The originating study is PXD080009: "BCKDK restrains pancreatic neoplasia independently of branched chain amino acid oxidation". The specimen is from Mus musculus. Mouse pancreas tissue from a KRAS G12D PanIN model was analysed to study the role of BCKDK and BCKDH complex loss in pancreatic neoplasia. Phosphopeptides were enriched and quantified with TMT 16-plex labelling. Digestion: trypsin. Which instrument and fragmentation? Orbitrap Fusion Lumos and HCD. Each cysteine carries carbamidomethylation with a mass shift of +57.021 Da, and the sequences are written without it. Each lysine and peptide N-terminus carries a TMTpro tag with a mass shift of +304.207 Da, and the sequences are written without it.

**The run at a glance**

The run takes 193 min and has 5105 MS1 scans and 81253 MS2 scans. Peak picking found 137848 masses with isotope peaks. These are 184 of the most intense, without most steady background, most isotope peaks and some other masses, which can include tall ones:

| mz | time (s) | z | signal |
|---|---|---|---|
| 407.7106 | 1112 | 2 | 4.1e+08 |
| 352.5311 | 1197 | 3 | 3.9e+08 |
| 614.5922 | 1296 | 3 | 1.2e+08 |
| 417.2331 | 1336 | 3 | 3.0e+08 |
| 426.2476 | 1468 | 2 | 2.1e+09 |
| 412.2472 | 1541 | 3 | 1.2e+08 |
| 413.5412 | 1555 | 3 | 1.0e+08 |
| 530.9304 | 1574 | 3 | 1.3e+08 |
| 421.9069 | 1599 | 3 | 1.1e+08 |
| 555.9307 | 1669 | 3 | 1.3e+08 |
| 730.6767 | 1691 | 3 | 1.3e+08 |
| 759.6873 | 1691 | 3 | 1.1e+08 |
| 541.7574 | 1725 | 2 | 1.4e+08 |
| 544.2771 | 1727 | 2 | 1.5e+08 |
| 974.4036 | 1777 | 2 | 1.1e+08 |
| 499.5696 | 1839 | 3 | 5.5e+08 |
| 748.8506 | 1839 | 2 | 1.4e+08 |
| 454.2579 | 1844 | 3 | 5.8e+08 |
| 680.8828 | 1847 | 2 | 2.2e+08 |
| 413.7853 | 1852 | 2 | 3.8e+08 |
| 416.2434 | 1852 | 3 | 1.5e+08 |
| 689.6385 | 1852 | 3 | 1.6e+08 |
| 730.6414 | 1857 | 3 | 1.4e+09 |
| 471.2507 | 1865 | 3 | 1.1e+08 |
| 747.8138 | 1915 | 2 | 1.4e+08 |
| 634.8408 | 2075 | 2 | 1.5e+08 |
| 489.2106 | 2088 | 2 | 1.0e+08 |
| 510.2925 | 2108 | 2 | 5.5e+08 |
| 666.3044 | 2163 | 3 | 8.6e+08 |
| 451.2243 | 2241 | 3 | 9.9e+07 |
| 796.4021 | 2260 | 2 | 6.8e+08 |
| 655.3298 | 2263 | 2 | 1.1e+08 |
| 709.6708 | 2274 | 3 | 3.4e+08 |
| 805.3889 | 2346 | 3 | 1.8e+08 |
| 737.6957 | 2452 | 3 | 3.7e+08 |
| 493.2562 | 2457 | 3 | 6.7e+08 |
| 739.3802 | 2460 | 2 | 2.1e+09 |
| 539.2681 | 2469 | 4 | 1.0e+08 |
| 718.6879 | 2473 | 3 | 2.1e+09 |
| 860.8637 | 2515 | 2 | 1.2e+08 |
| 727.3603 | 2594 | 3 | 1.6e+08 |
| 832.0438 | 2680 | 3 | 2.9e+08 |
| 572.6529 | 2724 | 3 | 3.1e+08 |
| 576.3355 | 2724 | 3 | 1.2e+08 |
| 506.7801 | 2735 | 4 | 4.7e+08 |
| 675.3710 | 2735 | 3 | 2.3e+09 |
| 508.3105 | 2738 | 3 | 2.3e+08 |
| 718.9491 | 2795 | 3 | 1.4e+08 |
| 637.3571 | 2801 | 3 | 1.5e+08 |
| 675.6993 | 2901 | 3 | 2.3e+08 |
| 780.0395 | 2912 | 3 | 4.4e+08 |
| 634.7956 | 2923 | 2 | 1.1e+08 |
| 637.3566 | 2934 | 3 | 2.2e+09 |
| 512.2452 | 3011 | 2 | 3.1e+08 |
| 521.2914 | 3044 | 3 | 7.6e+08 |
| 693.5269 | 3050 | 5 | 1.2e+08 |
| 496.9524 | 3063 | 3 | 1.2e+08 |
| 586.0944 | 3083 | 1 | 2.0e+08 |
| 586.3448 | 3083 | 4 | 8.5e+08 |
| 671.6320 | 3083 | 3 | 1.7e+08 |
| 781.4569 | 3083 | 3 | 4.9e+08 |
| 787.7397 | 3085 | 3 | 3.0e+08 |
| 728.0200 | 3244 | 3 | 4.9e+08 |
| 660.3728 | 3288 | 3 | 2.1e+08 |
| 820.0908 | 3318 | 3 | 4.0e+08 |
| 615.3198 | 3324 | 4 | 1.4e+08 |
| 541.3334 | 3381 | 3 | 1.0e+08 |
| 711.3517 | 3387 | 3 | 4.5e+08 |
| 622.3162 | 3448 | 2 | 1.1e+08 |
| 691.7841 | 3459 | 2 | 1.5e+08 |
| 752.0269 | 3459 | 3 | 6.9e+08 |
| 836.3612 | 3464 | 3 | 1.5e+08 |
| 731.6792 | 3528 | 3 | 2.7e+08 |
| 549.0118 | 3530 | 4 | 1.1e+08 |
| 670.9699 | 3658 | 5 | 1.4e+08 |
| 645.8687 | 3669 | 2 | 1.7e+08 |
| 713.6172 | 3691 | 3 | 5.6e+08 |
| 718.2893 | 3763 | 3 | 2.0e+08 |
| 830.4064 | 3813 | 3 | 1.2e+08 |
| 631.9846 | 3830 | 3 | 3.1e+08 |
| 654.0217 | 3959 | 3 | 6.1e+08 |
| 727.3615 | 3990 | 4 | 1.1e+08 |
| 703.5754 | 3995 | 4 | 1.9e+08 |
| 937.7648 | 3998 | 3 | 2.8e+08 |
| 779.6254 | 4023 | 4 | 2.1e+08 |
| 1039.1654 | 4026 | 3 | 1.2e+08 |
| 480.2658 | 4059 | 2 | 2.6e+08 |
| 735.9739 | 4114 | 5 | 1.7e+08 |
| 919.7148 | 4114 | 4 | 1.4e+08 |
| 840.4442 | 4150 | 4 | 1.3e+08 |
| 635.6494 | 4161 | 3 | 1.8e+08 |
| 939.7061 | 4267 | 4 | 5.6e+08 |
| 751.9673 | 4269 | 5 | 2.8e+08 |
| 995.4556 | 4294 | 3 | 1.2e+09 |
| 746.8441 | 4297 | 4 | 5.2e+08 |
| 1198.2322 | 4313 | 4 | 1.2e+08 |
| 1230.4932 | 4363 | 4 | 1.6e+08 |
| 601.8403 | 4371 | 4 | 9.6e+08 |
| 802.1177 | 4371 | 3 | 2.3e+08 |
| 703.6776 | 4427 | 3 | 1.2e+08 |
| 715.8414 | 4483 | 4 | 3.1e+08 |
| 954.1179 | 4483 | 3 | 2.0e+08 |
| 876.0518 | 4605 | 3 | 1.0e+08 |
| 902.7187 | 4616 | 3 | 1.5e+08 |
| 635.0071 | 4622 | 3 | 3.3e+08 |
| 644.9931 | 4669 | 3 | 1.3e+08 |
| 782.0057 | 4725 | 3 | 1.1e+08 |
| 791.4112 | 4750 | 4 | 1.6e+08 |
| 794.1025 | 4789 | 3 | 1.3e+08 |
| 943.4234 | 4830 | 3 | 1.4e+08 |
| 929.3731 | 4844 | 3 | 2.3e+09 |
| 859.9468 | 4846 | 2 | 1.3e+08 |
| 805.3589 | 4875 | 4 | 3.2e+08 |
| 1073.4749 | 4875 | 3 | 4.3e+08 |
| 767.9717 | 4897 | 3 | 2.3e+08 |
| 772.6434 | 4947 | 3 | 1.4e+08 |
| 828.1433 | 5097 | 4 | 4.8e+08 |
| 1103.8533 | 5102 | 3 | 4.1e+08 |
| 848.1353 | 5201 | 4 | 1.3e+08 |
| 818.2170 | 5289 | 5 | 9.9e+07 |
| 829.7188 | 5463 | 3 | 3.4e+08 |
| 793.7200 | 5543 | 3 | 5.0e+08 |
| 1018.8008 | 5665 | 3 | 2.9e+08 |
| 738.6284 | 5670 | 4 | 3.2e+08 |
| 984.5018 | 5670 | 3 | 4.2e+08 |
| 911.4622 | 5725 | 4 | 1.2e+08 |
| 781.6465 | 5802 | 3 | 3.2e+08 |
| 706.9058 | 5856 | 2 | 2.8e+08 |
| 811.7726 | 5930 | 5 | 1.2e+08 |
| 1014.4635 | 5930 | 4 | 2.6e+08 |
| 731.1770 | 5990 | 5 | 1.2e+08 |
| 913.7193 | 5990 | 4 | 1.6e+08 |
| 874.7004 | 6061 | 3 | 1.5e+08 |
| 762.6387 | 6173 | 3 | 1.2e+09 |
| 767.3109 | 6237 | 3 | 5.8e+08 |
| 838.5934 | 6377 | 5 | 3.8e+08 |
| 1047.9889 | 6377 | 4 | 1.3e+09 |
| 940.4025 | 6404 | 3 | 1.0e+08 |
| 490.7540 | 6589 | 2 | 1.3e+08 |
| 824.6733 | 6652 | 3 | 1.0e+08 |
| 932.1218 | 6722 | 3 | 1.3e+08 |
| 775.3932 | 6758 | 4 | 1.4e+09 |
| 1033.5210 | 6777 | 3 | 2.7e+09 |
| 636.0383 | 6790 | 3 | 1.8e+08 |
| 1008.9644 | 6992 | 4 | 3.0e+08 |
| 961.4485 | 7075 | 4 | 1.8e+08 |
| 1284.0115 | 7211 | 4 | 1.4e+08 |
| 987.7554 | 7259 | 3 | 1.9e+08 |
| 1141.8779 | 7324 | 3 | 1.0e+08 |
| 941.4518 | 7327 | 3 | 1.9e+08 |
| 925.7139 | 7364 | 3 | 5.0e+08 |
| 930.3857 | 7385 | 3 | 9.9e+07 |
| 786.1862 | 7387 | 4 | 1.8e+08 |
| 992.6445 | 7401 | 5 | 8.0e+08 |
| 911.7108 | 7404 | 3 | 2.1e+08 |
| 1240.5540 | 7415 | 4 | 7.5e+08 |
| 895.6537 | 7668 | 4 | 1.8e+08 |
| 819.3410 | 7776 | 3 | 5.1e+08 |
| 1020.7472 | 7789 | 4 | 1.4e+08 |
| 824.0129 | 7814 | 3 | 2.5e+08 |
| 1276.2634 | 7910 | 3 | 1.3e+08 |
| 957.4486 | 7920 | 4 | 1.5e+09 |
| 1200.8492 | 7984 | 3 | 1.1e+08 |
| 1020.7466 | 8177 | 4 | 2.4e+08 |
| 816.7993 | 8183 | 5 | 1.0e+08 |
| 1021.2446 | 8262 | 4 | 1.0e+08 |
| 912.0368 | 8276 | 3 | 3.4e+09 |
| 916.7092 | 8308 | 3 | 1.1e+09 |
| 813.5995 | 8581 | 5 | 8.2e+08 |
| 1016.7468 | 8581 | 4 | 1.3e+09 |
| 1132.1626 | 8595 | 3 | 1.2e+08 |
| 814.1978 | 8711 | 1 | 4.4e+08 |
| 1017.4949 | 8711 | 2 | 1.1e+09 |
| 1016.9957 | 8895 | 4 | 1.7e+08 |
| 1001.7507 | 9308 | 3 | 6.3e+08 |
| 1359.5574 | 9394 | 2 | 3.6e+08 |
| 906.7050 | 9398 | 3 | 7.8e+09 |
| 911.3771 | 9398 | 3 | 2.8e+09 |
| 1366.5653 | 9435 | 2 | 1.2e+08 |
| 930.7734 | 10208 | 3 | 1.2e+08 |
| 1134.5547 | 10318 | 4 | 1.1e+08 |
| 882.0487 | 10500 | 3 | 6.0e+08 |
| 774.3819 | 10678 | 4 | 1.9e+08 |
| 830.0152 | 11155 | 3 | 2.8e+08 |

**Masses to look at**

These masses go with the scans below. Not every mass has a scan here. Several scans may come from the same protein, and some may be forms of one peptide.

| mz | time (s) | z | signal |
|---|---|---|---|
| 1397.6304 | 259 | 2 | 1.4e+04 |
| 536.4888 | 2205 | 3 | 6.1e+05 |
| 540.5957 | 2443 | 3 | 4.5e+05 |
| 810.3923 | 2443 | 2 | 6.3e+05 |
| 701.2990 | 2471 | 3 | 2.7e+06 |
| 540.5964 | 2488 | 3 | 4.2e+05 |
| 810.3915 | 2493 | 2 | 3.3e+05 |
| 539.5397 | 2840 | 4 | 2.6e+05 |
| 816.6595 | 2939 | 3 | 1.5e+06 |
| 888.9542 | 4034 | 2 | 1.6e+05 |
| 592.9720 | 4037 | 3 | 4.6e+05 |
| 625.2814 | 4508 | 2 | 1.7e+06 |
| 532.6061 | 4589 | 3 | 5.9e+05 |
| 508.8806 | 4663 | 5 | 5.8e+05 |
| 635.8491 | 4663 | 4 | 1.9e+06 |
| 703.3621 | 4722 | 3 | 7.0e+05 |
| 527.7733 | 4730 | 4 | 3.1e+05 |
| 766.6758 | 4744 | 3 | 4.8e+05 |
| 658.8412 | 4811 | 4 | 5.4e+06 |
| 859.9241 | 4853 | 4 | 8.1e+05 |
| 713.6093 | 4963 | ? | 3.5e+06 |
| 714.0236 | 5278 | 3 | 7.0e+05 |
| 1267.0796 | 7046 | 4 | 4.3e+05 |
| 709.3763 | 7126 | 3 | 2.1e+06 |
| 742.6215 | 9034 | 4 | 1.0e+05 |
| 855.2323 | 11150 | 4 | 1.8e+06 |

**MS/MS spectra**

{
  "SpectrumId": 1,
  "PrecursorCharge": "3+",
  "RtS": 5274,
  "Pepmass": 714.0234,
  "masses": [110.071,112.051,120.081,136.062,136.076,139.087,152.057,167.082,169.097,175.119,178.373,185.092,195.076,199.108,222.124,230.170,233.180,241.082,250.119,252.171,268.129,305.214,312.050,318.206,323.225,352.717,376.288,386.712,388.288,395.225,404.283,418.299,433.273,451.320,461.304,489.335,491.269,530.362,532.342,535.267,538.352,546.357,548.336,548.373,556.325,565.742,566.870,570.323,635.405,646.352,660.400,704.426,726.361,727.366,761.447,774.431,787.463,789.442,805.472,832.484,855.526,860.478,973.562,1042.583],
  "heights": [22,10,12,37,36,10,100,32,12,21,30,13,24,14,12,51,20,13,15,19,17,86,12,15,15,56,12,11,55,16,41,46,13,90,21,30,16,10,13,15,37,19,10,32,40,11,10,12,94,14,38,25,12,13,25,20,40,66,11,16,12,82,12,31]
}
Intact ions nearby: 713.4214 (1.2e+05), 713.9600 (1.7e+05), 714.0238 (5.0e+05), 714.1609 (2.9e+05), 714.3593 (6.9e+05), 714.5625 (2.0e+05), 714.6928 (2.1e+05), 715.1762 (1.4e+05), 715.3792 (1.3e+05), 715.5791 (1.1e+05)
Peak labels: y(1) +K (451.32) | y(2) +S (538.35) | y(3) +P (635.41) | y(3) 2+ (318.21) | b(1) +L (418.30) | b(2) +A (489.34) | b(3) +G (546.36) | b(4) +N (660.40) | b(5) +E (789.44) | b(6) +A (860.48) | b(7) +L (973.56) | y(4)-H3PO4 (704.43) | y(4)-H3PO4 2+ (352.72) | y(5)-H3PO4 (805.47) | y(7)-H3PO4 2+ (535.27) | b(8)-H3PO4 (1042.58) | a(5) (761.45) | a(6) (832.48) | tag ion (305.21)
Best match: LAGNEALS(ph)PTS(ph)PSK (confidence 98%)

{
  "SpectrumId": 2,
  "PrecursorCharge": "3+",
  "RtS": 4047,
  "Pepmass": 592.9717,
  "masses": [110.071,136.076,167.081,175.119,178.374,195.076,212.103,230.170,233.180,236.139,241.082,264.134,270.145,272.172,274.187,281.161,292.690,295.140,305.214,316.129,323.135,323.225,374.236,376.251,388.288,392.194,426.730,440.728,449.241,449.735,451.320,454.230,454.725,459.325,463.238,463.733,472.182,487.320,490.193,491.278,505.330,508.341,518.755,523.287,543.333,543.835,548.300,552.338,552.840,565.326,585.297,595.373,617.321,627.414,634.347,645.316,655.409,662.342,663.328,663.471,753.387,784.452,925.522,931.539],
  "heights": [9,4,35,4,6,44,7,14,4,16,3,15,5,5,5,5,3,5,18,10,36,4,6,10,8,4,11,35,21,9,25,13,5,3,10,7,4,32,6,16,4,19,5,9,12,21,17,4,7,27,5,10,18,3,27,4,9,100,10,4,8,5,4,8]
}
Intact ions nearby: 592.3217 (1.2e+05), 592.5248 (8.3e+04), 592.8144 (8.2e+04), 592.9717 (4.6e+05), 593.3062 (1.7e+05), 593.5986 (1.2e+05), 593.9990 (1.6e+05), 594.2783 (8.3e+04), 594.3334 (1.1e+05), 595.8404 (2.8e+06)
Peak labels: y(1) +K (451.32) | y(2) +G (508.34) | y(3) +S (595.37) | b(2) +S(ph)L (585.30) | b(4) +PA (753.39) | b(2)-H3PO4 (487.32) | b(4)-H3PO4 (655.41) | b(5)-H3PO4 (784.45) | tag ion (305.21)
Best match: S(ph)LPAEEGNSGK (confidence 90%)

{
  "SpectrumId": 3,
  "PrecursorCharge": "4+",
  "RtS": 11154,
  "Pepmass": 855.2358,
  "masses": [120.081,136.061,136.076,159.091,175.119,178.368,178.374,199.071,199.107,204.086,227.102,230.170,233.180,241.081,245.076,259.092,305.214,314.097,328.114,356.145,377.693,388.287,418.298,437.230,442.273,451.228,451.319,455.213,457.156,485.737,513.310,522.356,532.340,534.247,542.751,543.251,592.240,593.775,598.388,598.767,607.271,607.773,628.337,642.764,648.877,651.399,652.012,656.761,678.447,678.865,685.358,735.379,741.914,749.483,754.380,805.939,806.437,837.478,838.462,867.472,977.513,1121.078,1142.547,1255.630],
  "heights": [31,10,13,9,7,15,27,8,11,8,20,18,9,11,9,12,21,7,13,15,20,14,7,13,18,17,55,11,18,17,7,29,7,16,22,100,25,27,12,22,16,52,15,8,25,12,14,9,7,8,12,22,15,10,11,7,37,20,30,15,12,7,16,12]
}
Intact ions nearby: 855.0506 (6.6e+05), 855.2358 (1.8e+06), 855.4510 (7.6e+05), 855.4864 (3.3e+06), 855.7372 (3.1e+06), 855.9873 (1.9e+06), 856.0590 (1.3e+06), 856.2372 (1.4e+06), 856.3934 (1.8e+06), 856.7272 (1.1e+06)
Peak labels: y(1) +K (451.32) | y(3) +NI (678.45) | y(4) +A (749.48) | b(6) 2+ (648.88) | b(7) 2+ +W (741.91) | b(8) 2+ +E (806.44) | b(11) 2+ +VNE (977.51) | b(14)-H2O 2+ (1121.08) | immonium F (120.08) | immonium W (159.09) | tag ion (305.21)
Best match: KEDIAMWEVNEAFSVVVLANIK (confidence 90%)

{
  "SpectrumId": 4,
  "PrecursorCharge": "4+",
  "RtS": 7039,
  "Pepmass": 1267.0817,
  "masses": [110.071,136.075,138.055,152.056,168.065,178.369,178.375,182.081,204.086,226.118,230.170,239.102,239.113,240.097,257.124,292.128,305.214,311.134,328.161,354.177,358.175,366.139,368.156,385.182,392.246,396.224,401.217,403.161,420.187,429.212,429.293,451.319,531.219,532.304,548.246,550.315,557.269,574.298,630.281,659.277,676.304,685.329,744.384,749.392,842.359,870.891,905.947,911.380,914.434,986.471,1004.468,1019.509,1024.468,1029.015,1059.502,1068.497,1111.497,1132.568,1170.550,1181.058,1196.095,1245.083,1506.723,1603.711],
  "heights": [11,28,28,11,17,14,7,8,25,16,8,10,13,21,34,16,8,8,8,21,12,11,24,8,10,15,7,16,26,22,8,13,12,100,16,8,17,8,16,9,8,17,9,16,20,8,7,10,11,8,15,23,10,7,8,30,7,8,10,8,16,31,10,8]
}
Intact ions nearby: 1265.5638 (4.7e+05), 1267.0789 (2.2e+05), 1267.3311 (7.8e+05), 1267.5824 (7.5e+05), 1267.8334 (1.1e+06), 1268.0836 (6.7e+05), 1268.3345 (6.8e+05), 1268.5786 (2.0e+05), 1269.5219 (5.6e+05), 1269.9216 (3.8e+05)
Peak labels: -
Best match: not identified

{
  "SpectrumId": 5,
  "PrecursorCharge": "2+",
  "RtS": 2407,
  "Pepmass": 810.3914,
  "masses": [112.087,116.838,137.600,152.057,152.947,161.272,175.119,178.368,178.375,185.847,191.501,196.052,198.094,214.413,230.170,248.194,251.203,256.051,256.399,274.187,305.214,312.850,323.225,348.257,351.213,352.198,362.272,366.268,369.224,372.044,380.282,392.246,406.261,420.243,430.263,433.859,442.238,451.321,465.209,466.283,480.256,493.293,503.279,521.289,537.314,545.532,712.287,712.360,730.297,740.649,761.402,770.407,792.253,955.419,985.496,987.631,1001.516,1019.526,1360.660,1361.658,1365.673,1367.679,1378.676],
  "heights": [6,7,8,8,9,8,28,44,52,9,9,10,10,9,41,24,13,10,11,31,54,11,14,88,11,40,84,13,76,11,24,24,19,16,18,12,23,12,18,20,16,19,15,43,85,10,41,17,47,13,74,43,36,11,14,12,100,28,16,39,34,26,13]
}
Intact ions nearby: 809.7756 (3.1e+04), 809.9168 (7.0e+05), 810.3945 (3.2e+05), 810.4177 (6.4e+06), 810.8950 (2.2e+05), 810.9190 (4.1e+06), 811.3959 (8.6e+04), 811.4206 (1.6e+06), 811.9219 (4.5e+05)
Peak labels: y(1) +R (175.12) | y(3) +PP (369.22) | y(5) +PA (537.31) | b(1) +S (392.25) | b(2) +E (521.29) | y(3)-H2O (351.21) | y(3)-NH3 (352.20) | y(11)-H3PO4 (1001.52) | b(2)-H2O (503.28) | b(8)-H3PO4 (985.50) | a(2) (493.29) | prec-H3PO4 2+ (761.40) | immonium R-NH3 (112.09) | tag ion (305.21)
Best match: SEPPGSGS(ph)PAPPR (confidence 75%); or SEPPGS(ph)GSPAPPR (confidence 15%)
These differ only in where the modification sits.

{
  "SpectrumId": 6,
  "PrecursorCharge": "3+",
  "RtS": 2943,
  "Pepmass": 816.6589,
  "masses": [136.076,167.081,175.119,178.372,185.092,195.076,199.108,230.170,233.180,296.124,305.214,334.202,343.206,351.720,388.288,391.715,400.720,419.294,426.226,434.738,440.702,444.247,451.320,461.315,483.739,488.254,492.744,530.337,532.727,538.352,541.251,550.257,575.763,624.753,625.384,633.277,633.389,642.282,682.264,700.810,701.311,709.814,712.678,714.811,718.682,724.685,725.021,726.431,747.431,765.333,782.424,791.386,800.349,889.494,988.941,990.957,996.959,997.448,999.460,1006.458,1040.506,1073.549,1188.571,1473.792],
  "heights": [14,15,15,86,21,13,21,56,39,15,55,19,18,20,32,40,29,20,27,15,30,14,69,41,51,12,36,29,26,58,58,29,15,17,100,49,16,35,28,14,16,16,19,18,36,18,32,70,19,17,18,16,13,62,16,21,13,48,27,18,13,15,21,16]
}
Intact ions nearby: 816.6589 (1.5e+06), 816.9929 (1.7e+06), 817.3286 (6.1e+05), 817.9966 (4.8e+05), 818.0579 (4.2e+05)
Peak labels: -
Best match: no reliable match

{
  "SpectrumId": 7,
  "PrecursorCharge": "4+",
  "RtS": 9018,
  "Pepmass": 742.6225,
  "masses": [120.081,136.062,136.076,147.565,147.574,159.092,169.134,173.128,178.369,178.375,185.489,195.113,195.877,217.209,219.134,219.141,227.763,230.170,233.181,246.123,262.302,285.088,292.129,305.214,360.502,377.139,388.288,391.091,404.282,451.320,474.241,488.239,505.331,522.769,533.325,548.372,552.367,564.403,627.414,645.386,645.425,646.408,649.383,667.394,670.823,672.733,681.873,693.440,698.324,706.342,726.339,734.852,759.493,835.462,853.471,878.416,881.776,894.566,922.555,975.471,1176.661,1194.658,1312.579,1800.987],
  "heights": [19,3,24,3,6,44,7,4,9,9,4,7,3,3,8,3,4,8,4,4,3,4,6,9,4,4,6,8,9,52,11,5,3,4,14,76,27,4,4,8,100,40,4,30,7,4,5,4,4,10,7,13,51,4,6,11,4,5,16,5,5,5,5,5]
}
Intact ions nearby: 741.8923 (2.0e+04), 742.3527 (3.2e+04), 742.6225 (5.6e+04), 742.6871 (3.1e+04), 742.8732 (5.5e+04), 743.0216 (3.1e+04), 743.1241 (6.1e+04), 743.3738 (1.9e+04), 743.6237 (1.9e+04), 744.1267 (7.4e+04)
Peak labels: y(1) +K (451.32) | y(2) +T (552.37) | y(3) +D (667.39) | y(4) +W (853.47) | b(1) +V (404.28) | b(2) +E (533.33) | b(3) +I (646.41) | b(4) +L (759.49) | b(5) +Y (922.56) | b(8) +QGS (1194.66) | y(3)-H2O (649.38) | y(4)-H2O (835.46) | y(8)-H2O (1312.58) | b(8)-H2O (1176.66) | a(2) (505.33) | a(5) (894.57) | YQ internal (292.13) | CDD internal (391.09) | immonium Y (136.08) | immonium W (159.09) | tag ion (305.21)
Best match: VEILYQGSWGTVCDDSWDTK (confidence 99%)

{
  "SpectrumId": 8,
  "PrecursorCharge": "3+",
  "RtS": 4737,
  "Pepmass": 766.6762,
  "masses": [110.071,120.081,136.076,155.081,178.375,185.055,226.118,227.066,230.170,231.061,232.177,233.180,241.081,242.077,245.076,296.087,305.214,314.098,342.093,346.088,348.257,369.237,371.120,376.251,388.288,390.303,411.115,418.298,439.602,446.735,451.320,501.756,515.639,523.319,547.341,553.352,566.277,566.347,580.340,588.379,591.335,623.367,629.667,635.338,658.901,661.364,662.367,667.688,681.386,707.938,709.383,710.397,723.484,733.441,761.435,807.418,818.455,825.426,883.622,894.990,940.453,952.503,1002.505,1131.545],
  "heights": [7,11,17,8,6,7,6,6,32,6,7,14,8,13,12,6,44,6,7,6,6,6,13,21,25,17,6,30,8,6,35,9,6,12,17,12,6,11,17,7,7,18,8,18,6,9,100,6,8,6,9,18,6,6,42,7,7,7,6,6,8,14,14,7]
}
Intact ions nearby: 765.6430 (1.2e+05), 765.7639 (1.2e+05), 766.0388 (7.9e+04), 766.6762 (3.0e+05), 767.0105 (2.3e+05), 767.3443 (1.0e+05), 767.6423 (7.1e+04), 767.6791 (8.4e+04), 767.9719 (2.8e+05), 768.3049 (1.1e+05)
Peak labels: y(2) +KD (566.35) | y(3) +G (623.37) | y(4) +S (710.40) | y(5) +D (825.43) | y(6) +D (940.45) | b(1) +I (418.30) | b(2) +E (547.34) | b(3) +D (662.37) | b(4) +V (761.44) | b(5) +G (818.46) | y(5)-H2O (807.42) | b(7)-H3PO4 (1002.51) | b(8)-H3PO4 (1131.55) | a(1) (390.30) | a(4) (733.44) | tag ion (305.21)
Best match: IEDVGS(ph)DEEDDSGKD (confidence 99%)

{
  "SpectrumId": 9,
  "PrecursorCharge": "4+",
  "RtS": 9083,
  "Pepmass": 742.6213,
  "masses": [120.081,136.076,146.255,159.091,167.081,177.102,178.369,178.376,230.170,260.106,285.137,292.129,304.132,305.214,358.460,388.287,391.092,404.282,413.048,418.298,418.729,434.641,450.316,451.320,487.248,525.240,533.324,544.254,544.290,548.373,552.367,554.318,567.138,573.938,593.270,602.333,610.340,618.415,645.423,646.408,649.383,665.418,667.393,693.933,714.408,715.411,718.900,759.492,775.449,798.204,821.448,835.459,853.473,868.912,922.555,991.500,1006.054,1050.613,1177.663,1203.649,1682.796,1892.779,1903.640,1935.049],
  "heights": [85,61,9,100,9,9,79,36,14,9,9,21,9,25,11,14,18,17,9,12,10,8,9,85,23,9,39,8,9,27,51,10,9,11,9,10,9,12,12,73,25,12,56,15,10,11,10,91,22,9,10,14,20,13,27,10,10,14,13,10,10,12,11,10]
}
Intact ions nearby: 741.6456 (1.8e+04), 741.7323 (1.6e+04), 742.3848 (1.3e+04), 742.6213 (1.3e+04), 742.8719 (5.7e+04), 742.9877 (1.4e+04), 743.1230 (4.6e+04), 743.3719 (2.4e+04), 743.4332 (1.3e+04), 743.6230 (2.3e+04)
The same precursor as scan 7. The peaks in common include that scan's b(2), b(3), b(4), b(5), y(1), y(2), y(3) and y(4).
Peak labels: y(1) +K (451.32) | y(2) +T (552.37) | y(3) +D (667.39) | y(4) +W (853.47) | b(1) +V (404.28) | b(2) +E (533.32) | b(3) +I (646.41) | b(4) +L (759.49) | b(5) +Y (922.56) | b(6) +Q (1050.61) | y(3)-H2O (649.38) | y(4)-H2O (835.46) | y(4)-NH3 2+ (418.73) | a(3) (618.42) | VC internal (260.11) | YQ internal (292.13) | CDD internal (391.09) | immonium Y (136.08) | immonium W (159.09) | tag ion (305.21)
Best match: VEILYQGSWGTVCDDSWDTK (confidence 99%)

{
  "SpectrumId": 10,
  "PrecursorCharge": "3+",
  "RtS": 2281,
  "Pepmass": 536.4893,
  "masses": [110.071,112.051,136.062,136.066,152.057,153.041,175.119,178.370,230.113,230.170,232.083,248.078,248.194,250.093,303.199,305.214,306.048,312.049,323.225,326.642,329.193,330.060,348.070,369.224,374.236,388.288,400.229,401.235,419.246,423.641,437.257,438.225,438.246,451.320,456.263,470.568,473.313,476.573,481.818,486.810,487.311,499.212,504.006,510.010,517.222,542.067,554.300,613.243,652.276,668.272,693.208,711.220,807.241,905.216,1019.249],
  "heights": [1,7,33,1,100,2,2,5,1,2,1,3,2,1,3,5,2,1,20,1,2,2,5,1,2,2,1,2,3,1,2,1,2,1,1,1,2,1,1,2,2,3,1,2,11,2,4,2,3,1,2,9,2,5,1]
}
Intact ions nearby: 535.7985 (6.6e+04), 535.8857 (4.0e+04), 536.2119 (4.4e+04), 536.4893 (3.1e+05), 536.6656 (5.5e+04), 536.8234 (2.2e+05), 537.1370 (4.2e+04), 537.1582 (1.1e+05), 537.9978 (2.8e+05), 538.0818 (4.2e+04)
Peak labels: -
Best match: not identified

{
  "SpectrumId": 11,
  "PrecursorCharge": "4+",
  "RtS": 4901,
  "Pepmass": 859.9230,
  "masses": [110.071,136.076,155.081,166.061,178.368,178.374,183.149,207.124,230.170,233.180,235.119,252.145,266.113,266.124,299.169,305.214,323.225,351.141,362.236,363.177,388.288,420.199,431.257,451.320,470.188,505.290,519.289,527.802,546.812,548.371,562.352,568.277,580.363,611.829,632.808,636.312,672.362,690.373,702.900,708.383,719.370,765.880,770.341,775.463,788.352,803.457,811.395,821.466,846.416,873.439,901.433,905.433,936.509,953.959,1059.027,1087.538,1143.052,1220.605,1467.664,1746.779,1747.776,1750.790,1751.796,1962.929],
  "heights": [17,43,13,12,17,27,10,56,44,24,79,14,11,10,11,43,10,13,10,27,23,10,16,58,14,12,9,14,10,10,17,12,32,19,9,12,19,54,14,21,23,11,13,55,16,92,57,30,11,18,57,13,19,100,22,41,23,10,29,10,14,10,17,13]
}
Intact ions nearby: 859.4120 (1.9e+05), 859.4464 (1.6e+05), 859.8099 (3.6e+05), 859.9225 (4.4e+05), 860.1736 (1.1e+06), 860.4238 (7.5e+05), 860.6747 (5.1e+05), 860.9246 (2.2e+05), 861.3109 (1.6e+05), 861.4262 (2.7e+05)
Peak labels: y(1) +K (451.32) | y(2) +E (580.36) | y(5) +PCV (936.51) | y(6) 2+ +R (546.81) | y(9) 2+ +SEE (719.37) | y(12) 2+ +QED (905.43) | y(13) 2+ +P (953.96) | y(13) 3+ (636.31) | y(15) 2+ +PL (1059.03) | y(16) 2+ +G (1087.54) | b(1) +G (362.24) | b(5) (788.35) | b(6) +L (901.43) | b(8) 2+ +PH (568.28) | b(12) 2+ (765.88) | y(2)-H2O (562.35) | y(17)-NH3 2+ (1143.05) | b(2)-H3PO4 (431.26) | b(5)-H3PO4 (690.37) | b(5)-H2O (770.34) | b(6)-H3PO4 (803.46) | b(8)-H3PO4 2+ (519.29) | b(10)-H3PO4 2+ (611.83) | a(6) (873.44) | GP internal (155.08) | PH-CO internal (207.12) | PH internal (235.12) | HQ internal (266.12) | PHQ internal (363.18) | PHQG internal (420.20) | PQED internal (470.19) | immonium H (110.07) | tag ion (305.21)
Best match: GS(ph)TTGLPHQGPLPQEDSEERPCVEK (confidence 85%); or GST(ph)TGLPHQGPLPQEDSEERPCVEK (confidence 10%)
These differ only in where the modification sits.

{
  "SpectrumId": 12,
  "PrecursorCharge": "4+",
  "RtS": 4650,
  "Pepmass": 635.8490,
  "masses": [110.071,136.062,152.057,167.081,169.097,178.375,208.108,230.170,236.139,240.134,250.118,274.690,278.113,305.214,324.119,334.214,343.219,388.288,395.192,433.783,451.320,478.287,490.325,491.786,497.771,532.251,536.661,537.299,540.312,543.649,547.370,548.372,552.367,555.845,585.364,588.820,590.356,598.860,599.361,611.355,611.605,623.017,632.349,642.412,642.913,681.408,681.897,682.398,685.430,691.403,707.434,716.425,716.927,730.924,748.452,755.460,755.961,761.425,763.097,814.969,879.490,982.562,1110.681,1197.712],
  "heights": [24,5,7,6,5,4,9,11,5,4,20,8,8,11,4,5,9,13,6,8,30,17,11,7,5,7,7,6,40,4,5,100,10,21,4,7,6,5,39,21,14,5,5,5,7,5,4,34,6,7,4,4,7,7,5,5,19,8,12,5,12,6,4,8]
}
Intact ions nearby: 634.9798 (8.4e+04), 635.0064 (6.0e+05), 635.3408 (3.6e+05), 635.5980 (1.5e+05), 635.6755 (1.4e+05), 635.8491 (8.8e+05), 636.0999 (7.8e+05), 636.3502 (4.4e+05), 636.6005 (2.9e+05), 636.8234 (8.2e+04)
Peak labels: y(1) +K (451.32) | y(2) +P (548.37) | y(2) 2+ (274.69) | y(3) +H (685.43) | y(3) 2+ (343.22) | y(6) +PAE (982.56) | y(6) 2+ (491.79) | y(7) 2+ +P (540.31) | b(2) 2+ +KE (433.78) | b(3) 2+ +L (490.33) | b(4) +M (1110.68) | b(4) 2+ (555.85) | b(5) +S (1197.71) | b(5) 2+ (599.36) | b(5)-H2O 2+ (590.36) | b(7)-H3PO4 2+ (682.40) | b(8)-H3PO4 2+ (730.92) | b(10)-H3PO4 2+ (814.97) | b(11)-H3PO4 2+ (879.49) | prec-H3PO4 4+ (611.36) | PA internal (169.10) | PPAE internal (395.19) | PPAEH internal (532.25) | immonium H (110.07) | tag ion (305.21) | prec-H3PO4 4+ M+1 (611.61)
Best match: KELMSPS(ph)PPAEHPK (confidence 85%); or KELMS(ph)PSPPAEHPK (confidence 15%)
These differ only in where the modification sits.

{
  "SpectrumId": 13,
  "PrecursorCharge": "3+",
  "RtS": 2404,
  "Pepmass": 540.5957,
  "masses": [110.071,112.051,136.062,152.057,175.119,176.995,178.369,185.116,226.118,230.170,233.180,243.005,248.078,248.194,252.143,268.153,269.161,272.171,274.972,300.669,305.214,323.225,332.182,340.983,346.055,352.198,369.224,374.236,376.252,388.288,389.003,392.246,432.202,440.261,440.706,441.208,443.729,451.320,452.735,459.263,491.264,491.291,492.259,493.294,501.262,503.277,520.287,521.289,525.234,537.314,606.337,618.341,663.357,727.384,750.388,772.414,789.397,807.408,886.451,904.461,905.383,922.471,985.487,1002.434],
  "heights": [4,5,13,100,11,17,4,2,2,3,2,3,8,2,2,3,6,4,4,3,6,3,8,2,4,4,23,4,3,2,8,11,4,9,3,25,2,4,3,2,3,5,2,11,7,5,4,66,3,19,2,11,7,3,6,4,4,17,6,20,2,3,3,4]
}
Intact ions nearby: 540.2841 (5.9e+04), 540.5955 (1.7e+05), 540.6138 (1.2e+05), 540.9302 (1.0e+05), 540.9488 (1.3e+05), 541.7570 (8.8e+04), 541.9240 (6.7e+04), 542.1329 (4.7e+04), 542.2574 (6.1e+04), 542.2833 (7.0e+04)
Peak labels: y(1) +R (175.12) | y(2) +P (272.17) | y(3) +P (369.22) | y(3) 2+ (185.12) | y(4) +A (440.26) | y(5) +P (537.31) | y(5) 2+ (269.16) | y(9) (905.38) | y(10) +P (1002.43) | b(1) +S (392.25) | b(2) +E (521.29) | b(3) +P (618.34) | b(5) +PG (772.41) | y(3)-NH3 (352.20) | y(5)-NH3 (520.29) | y(6)-H3PO4 (606.34) | y(7)-H3PO4 (663.36) | y(7)-H3PO4 2+ (332.18) | y(8)-H3PO4 (750.39) | y(9)-H3PO4 (807.41) | y(10)-H3PO4 (904.46) | y(10)-H3PO4 2+ (452.74) | y(11)-H3PO4 2+ (501.26) | b(2)-H2O (503.28) | b(8)-H3PO4 (985.49) | a(2) (493.29) | tag ion (305.21)
Best match: SEPPGSGS(ph)PAPPR (confidence 98%)

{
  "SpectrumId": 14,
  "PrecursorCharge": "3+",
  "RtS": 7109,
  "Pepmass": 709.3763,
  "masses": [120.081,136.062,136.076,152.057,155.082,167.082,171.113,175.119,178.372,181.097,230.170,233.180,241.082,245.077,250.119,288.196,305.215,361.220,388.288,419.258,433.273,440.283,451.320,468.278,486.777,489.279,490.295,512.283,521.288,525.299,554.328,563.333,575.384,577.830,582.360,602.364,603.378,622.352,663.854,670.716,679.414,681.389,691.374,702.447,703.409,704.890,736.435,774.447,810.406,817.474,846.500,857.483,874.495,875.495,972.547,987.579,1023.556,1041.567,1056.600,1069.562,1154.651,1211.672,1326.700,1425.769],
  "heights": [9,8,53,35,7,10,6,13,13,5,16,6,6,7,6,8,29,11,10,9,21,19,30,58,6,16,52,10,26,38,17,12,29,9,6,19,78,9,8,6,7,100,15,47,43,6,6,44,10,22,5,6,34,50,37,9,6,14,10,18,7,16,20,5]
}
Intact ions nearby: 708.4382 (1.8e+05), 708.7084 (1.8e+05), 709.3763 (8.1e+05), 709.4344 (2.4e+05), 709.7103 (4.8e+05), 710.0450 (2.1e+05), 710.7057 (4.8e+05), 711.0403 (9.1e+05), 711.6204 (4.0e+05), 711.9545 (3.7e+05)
Peak labels: y(1) +R (175.12) | y(3) +SV (361.22) | y(4) +Q (489.28) | y(5) +L (602.36) | y(6) +T (703.41) | y(7) +A (774.45) | y(8) +T (875.50) | y(9) +P (972.55) | y(9) 2+ (486.78) | b(1) +Q (433.27) | b(2) +G (490.30) | b(3) +I (603.38) | b(4) +V (702.45) | b(5) +N(deam) (817.47) | b(6) +G (874.50) | b(7) +I (987.58) | y(10)-H3PO4 (1041.57) | y(10)-H3PO4 2+ (521.29) | y(11)-H3PO4 (1154.65) | y(11)-H3PO4 2+ (577.83) | y(12)-H3PO4 (1211.67) | y(13)-H3PO4 (1326.70) | y(13)-H3PO4 2+ (663.85) | y(14)-H3PO4 (1425.77) | y(15)-NH3 2+ (810.41) | b(8)-H3PO4 (1056.60) | a(3) (575.38) | a(6) (846.50) | GI internal (171.11) | tag ion (305.22)
Best match: QGIVN(deam)GIS(ph)PTATLQSVR (confidence 90%)

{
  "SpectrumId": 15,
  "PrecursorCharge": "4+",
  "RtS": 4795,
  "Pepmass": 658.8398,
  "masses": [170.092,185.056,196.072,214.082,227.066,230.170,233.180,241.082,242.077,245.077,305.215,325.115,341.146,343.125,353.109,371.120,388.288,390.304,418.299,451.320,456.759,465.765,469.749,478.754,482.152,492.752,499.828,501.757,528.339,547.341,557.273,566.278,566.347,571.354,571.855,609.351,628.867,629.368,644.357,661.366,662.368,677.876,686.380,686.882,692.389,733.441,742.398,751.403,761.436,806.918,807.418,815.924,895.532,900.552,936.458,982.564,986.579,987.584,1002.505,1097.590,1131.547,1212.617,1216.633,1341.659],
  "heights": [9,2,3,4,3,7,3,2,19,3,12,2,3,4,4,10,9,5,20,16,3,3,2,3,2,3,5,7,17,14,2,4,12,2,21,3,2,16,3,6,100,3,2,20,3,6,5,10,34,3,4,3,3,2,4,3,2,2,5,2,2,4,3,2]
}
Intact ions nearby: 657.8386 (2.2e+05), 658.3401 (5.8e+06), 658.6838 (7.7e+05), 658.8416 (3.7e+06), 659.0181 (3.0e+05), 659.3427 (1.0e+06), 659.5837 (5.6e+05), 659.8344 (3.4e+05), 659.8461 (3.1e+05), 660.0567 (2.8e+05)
Against scan 8, the neutral mass is about 334.32 Da heavier. Shared peaks include that scan's b(1), b(2), b(3) and b(4).
Peak labels: y(1) +K (451.32) | y(2) +D (566.35) | y(3) 2+ +K (499.83) | y(4) 2+ +G (528.34) | y(5) 2+ +S (571.86) | y(6) 2+ +D (629.37) | y(7) 2+ +D (686.88) | y(8) 2+ +E (751.40) | y(9) 2+ +E (815.92) | y(12) 2+ +GS(-h2o)D (936.46) | b(1) +I (418.30) | b(2) +E (547.34) | b(3) +D (662.37) | b(4) +V (761.44) | b(7) +GS(-h2o)D (1002.51) | b(8) +E (1131.55) | y(7)-H2O 2+ (677.88) | y(8)-H2O 2+ (742.40) | y(9)-H2O 2+ (806.92) | y(9)-NH3 2+ (807.42) | b(3)-H2O (644.36) | a(1) (390.30) | a(4) (733.44) | S(-h2o)D internal (185.06) | ED-H2O internal (227.07) | GS(-h2o)D internal (242.08) | ED internal (245.08) | DVGS(-h2o) internal (341.15) | GS(-h2o)DE internal (371.12) | DSGK internal (692.39) | tag ion (305.22)
Best match: IEDVGS(-h2o)DEEDDSGKDK (confidence 80%); or IEDVGSD(-h2o)EEDDSGKDK (confidence 5%)
These differ only in where the modification sits.

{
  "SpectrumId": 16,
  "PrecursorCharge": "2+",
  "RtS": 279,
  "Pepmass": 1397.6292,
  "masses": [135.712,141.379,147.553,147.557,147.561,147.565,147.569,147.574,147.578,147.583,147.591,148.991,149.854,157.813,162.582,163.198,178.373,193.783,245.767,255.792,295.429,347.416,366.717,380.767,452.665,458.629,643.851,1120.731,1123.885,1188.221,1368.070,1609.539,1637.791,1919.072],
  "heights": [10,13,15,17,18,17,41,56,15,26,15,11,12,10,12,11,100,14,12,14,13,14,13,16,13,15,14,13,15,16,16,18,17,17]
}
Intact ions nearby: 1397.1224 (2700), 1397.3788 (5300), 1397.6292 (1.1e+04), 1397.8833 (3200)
Peak labels: -
Best match: no reliable match

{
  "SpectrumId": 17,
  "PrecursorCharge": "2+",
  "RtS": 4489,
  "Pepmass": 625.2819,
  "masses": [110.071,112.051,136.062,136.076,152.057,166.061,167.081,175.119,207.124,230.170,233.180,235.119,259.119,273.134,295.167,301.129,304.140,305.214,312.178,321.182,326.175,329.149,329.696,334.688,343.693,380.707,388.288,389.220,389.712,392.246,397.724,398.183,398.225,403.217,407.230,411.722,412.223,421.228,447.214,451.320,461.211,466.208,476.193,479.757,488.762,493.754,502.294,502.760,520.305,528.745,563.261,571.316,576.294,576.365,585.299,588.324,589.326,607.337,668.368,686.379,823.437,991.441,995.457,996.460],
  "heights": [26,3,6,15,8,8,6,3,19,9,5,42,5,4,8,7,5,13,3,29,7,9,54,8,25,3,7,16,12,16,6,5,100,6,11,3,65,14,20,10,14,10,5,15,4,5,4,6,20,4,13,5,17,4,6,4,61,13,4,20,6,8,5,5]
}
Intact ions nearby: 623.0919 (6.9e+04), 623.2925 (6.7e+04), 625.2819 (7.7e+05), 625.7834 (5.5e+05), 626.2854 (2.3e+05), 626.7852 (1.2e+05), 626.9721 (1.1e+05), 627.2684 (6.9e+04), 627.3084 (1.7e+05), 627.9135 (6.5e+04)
Peak labels: y(2) +YF (329.15) | y(3) +H (466.21) | y(4) +P (563.26) | b(1) +S (392.25) | b(2) +Q (520.31) | b(5) 2+ +S(ph)PH (461.21) | b(2)-H2O (502.29) | b(3)-H3PO4 (589.33) | b(4)-H3PO4 (686.38) | b(5)-H3PO4 (823.44) | b(5)-H3PO4 2+ (412.22) | b(6)-H3PO4 2+ (493.75) | prec-H3PO4 2+ (576.29) | PHY internal (398.18) | immonium H (110.07) | immonium Y (136.08) | tag ion (305.21)
Best match: SQS(ph)PHYF (confidence 99%)

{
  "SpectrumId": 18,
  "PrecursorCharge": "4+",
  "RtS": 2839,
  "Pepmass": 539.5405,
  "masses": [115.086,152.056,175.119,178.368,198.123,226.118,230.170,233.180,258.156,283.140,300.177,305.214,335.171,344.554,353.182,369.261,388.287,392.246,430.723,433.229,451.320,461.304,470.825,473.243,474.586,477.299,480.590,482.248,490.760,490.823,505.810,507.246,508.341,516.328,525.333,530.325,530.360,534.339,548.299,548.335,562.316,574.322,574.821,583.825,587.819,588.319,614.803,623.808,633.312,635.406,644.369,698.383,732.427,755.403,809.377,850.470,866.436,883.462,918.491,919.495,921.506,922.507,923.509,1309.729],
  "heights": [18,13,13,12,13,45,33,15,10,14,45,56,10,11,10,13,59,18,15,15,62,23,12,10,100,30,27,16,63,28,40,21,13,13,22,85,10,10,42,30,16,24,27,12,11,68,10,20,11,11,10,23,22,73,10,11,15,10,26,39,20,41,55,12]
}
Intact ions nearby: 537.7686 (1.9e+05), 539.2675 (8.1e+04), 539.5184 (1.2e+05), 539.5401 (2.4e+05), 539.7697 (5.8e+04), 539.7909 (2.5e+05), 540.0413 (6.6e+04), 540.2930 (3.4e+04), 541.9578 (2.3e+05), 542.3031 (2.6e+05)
Peak labels: y(1) +K (451.32) | y(3) +CS (698.38) | y(4) +G (755.40) | y(5) +Q (883.46) | y(6) 2+ +P (490.76) | b(1) +S (392.25) | b(5) 2+ (588.32) | y(5)-NH3 (866.44) | y(5)-H2O 2+ (433.23) | y(6)-NH3 2+ (482.25) | b(3)-H3PO4 (548.30) | PQG internal (283.14) | tag ion (305.21)
Best match: SSS(ph)PKPQGCSK (confidence 55%); or SS(ph)SPKPQGCSK (confidence 45%)
These differ only in where the modification sits.

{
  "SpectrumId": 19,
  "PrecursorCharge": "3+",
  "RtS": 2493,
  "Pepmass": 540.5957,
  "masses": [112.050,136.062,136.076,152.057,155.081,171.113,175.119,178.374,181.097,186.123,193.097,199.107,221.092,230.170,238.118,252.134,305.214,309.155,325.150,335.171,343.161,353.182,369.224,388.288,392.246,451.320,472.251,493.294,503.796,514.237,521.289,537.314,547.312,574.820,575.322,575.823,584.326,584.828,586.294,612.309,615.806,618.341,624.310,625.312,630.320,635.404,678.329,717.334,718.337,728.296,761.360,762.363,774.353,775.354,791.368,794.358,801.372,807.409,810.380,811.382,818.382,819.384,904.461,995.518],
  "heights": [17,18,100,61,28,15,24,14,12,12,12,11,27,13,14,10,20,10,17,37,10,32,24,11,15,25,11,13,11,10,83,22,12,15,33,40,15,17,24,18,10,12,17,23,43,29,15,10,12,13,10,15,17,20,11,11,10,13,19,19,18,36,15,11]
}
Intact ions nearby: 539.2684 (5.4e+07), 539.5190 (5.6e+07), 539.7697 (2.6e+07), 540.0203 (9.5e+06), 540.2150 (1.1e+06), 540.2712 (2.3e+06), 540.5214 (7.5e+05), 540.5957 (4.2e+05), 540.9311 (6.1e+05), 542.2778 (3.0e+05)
Same precursor as scan 13. The peaks in common include scan 13's b(1), b(2), b(3), y(1), y(3) and y(5).
Peak labels: y(1) +R (175.12) | y(3) +PP (369.22) | y(5) +PA (537.31) | b(1) +S (392.25) | b(2) +E (521.29) | b(3) +P (618.34) | y(9)-H3PO4 (807.41) | y(10)-H3PO4 (904.46) | a(2) (493.29) | tag ion (305.21)
Best match: SEPPGSGS(ph)PAPPR (confidence 85%); or SEPPGS(ph)GSPAPPR (confidence 10%)
These differ only in where the modification sits.

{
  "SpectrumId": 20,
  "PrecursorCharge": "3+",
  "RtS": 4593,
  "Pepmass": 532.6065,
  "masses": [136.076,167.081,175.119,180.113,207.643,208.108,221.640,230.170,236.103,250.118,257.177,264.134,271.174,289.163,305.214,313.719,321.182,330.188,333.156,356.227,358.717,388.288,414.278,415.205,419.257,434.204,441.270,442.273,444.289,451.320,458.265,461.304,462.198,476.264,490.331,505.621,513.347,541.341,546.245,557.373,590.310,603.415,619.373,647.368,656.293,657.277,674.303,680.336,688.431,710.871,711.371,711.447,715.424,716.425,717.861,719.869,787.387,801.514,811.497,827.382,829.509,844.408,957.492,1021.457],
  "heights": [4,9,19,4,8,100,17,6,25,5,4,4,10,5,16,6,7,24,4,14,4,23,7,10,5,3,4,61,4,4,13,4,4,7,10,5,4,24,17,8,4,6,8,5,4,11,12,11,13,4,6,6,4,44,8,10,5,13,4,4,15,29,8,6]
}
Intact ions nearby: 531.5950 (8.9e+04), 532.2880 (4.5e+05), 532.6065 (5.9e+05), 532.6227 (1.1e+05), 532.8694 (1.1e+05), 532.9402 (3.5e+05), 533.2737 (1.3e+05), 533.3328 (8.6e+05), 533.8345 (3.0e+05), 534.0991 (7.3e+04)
Peak labels: y(1) +R (175.12) | y(2) +N (289.16) | b(1) +H (442.27) | b(1) 2+ (221.64) | b(2) +V (541.34) | b(2) 2+ (271.17) | b(4) +IG (711.45) | b(4) 2+ (356.23) | y(4)-H3PO4 (415.21) | y(4)-H3PO4 2+ (208.11) | y(5)-H3PO4 (546.25) | y(6)-H3PO4 (674.30) | y(7)-H3PO4 (787.39) | y(8)-H3PO4 (844.41) | y(9)-H3PO4 (957.49) | a(1) (414.28) | a(2) (513.35) | tag ion (305.21)
Best match: HVIGLQMGS(ph)NR (confidence 99%)

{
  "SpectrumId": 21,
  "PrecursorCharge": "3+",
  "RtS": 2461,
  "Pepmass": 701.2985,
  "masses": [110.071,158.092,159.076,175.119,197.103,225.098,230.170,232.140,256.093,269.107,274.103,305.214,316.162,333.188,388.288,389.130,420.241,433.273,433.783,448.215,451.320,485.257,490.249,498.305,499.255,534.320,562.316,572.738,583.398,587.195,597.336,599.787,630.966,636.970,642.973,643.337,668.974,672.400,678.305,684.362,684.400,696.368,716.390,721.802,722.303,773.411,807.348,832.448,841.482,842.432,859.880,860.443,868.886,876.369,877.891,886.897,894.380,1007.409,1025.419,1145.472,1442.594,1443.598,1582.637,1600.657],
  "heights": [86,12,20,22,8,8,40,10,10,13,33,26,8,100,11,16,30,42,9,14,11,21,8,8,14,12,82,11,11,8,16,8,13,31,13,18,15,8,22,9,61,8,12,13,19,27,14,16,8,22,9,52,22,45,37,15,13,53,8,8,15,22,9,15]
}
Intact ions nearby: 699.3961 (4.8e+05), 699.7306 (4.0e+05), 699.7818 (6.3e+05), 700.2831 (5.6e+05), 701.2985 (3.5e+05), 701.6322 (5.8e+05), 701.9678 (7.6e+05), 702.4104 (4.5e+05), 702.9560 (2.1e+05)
Peak labels: y(1) +R (175.12) | y(2) +G (232.14) | y(3) +T (333.19) | y(4) +D (448.22) | y(6) +TE (678.31) | y(7) +E (807.35) | b(1) +Q (433.27) | b(2) +E (562.32) | b(4) +PG (716.39) | b(5) +G (773.41) | b(6) +S (860.44) | b(7) 2+ +H (499.26) | y(1)-NH3 (158.09) | y(3)-NH3 (316.16) | y(8)-H3PO4 (876.37) | y(9)-H3PO4 (1007.41) | y(10)-H3PO4 2+ (572.74) | y(14)-H3PO4 (1442.59) | y(14)-H3PO4 2+ (721.80) | b(6)-H2O (842.43) | b(7)-H2O 2+ (490.25) | b(14)-H3PO4 2+ (886.90) | a(2) (534.32) | a(6) (832.45) | TG internal (159.08) | SH-CO internal (197.10) | SH internal (225.10) | DTG-H2O internal (256.09) | HM internal (269.11) | DTG internal (274.10) | immonium H (110.07) | tag ion (305.21) | y(14)-H3PO4 2+ M+1 (722.30) | y(14)-H3PO4 M+1 (1443.60)
Best match: QEPGGSHMS(ph)ETEDTGR (confidence 99%)

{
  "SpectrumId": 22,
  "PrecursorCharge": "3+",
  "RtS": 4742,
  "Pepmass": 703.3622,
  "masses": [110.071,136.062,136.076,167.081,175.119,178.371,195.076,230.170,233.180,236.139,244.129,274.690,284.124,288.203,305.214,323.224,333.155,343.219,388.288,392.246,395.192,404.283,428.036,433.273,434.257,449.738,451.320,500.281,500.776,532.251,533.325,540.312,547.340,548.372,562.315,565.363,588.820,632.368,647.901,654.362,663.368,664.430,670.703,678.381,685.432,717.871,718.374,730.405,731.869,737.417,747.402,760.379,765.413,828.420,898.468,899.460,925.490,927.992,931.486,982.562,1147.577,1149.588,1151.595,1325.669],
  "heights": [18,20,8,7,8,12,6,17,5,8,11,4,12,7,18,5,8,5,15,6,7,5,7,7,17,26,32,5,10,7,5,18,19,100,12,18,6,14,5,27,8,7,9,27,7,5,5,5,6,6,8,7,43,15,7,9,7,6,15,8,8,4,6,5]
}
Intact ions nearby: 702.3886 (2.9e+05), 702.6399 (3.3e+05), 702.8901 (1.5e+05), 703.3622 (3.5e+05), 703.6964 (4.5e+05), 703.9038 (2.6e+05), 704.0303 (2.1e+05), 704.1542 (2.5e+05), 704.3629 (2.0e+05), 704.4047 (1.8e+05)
Compared with scan 12, the neutral mass is about 432.30 Da lighter. The peaks in common include that scan's y(1), y(2), y(2) 2+, y(3), y(3) 2+, y(6) and y(7) 2+. Shifted by that mass: that scan's b(4) to 678.38 (b(3) here), b(5) to 765.41 (b(4) here).
Peak labels: y(1) +K (451.32) | y(2) +P (548.37) | y(2) 2+ (274.69) | y(3) +H (685.43) | y(3) 2+ (343.22) | y(6) +PAE (982.56) | y(7) 2+ +P (540.31) | b(1) +E (434.26) | b(2) +L (547.34) | b(3) +M (678.38) | b(4) +S (765.41) | b(4)-H2O (747.40) | b(6)-H3PO4 (931.49) | b(10)-H3PO4 (1325.67) | b(11)-H3PO4 2+ (731.87) | a(4) (737.42) | prec-H3PO4 3+ (670.70) | PPAE internal (395.19) | PPAEH internal (532.25) | immonium H (110.07) | tag ion (305.21)
Best match: ELMSPS(ph)PPAEHPK (confidence 95%)

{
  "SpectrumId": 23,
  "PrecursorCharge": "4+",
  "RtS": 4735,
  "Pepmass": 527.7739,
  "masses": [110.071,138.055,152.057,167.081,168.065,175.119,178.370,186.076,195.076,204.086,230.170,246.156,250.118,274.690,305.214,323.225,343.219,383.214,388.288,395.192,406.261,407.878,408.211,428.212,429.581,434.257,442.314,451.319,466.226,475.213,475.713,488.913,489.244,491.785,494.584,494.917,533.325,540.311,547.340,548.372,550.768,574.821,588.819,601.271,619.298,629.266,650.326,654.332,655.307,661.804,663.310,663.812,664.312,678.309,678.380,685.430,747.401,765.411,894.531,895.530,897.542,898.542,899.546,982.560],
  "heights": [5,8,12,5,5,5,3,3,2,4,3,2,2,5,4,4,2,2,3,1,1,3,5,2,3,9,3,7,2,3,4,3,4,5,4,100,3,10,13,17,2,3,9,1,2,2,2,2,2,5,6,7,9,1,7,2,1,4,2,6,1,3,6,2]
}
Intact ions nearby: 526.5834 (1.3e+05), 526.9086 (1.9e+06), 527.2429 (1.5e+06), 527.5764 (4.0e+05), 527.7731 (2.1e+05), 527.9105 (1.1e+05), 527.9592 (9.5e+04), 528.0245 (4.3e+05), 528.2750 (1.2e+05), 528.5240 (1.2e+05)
The same neutral mass as scan 22, at another charge and at about the same time. Shared peaks include scan 22's b(4), y(1), y(2), y(2) 2+, y(3), y(3) 2+, y(6) and y(7) 2+.
Peak labels: y(1) +K (451.32) | y(2) +P (548.37) | y(2) 2+ (274.69) | y(3) +H (685.43) | y(3) 2+ (343.22) | y(6) +PAE (982.56) | y(6) 2+ (491.79) | y(7) 2+ +P (540.31) | b(1) +E (434.26) | b(2) +L (547.34) | b(3) +M (678.38) | b(4) +S (765.41) | y(8)-H3PO4 2+ (574.82) | b(4)-H2O (747.40) | a(1) (406.26) | PPAE internal (395.19) | immonium H (110.07) | tag ion (305.21)
Best match: ELMSPS(ph)PPAEHPK (confidence 99%)

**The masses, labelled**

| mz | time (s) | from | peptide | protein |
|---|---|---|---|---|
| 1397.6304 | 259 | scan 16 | unlabelled | - |
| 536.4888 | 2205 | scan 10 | unlabelled | - |
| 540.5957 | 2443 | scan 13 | SEPPGSGS(ph)PAPPR | Gpatch8 |
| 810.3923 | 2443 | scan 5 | SEPPGSGS(ph)PAPPR (site uncertain) | Gpatch8 |
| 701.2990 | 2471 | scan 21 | QEPGGSHMS(ph)ETEDTGR | Gpatch8 |
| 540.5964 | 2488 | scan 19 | SEPPGSGS(ph)PAPPR (site uncertain) | Gpatch8 |
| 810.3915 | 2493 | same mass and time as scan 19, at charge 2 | SEPPGSGS(ph)PAPPR (site uncertain) | Gpatch8 |
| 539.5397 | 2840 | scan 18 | SSS(ph)PKPQGCSK (site uncertain) | Gpatch8 |
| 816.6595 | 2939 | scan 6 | unlabelled | - |
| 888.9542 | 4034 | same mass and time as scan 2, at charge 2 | S(ph)LPAEEGNSGK | Gpatch8 |
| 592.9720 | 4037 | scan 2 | S(ph)LPAEEGNSGK | Gpatch8 |
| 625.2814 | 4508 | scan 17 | SQS(ph)PHYF | Gpatch8 |
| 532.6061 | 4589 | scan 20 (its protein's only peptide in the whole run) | HVIGLQMGS(ph)NR | Tagln (rests on one peptide) |
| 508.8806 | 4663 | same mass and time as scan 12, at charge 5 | KELMSPS(ph)PPAEHPK (site uncertain) | Proser2 |
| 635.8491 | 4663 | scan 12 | KELMSPS(ph)PPAEHPK (site uncertain) | Proser2 |
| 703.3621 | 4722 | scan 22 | ELMSPS(ph)PPAEHPK | Proser2 |
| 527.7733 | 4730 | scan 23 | ELMSPS(ph)PPAEHPK | Proser2 |
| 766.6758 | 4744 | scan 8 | IEDVGS(ph)DEEDDSGKD | Hsp90ab1 |
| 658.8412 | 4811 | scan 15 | IEDVGS(-h2o)DEEDDSGKDK (site uncertain) | Hsp90ab1 |
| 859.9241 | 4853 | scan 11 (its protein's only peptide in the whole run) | GS(ph)TTGLPHQGPLPQEDSEERPCVEK (site uncertain) | Pgcka1 (rests on one peptide) |
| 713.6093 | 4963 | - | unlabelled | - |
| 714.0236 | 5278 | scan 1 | LAGNEALS(ph)PTS(ph)PSK | Proser2 |
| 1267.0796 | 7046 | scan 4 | unlabelled | - |
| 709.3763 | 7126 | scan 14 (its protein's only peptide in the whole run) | QGIVN(deam)GIS(ph)PTATLQSVR | Pgcka1 (rests on one peptide) |
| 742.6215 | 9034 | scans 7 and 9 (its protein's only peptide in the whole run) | VEILYQGSWGTVCDDSWDTK | Dmbt1 (rests on one peptide) |
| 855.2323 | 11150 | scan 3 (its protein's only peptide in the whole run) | KEDIAMWEVNEAFSVVVLANIK | Acat1 (rests on one peptide) |

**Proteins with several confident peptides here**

- Scans 1, 12, 22 and 23: 3 peptides of Proline and serine-rich protein 2 (Proser2, Q8C5R2). These scans cover residues 181-194 and 213-226 of its 471 residues.
- Scans 2, 5, 13, 17, 18, 19 and 21: 5 peptides of G patch domain-containing protein 8 (Gpatch8, A2A6A1). These scans cover residues 437-447, 640-655, 728-740, 753-763 and 1037-1043 of its 1505 residues.
- Scans 8 and 15: 2 peptides of Heat shock protein HSP 90-beta (Hsp90ab1, P11499). These scans cover residues 250-265 of its 724 residues.
- Scans 11 and 14: 2 peptides of PDCD10 and GCKIII kinases-associated protein 1 (Pgcka1, Q99K99). These scans cover residues 68-109 of its 313 residues.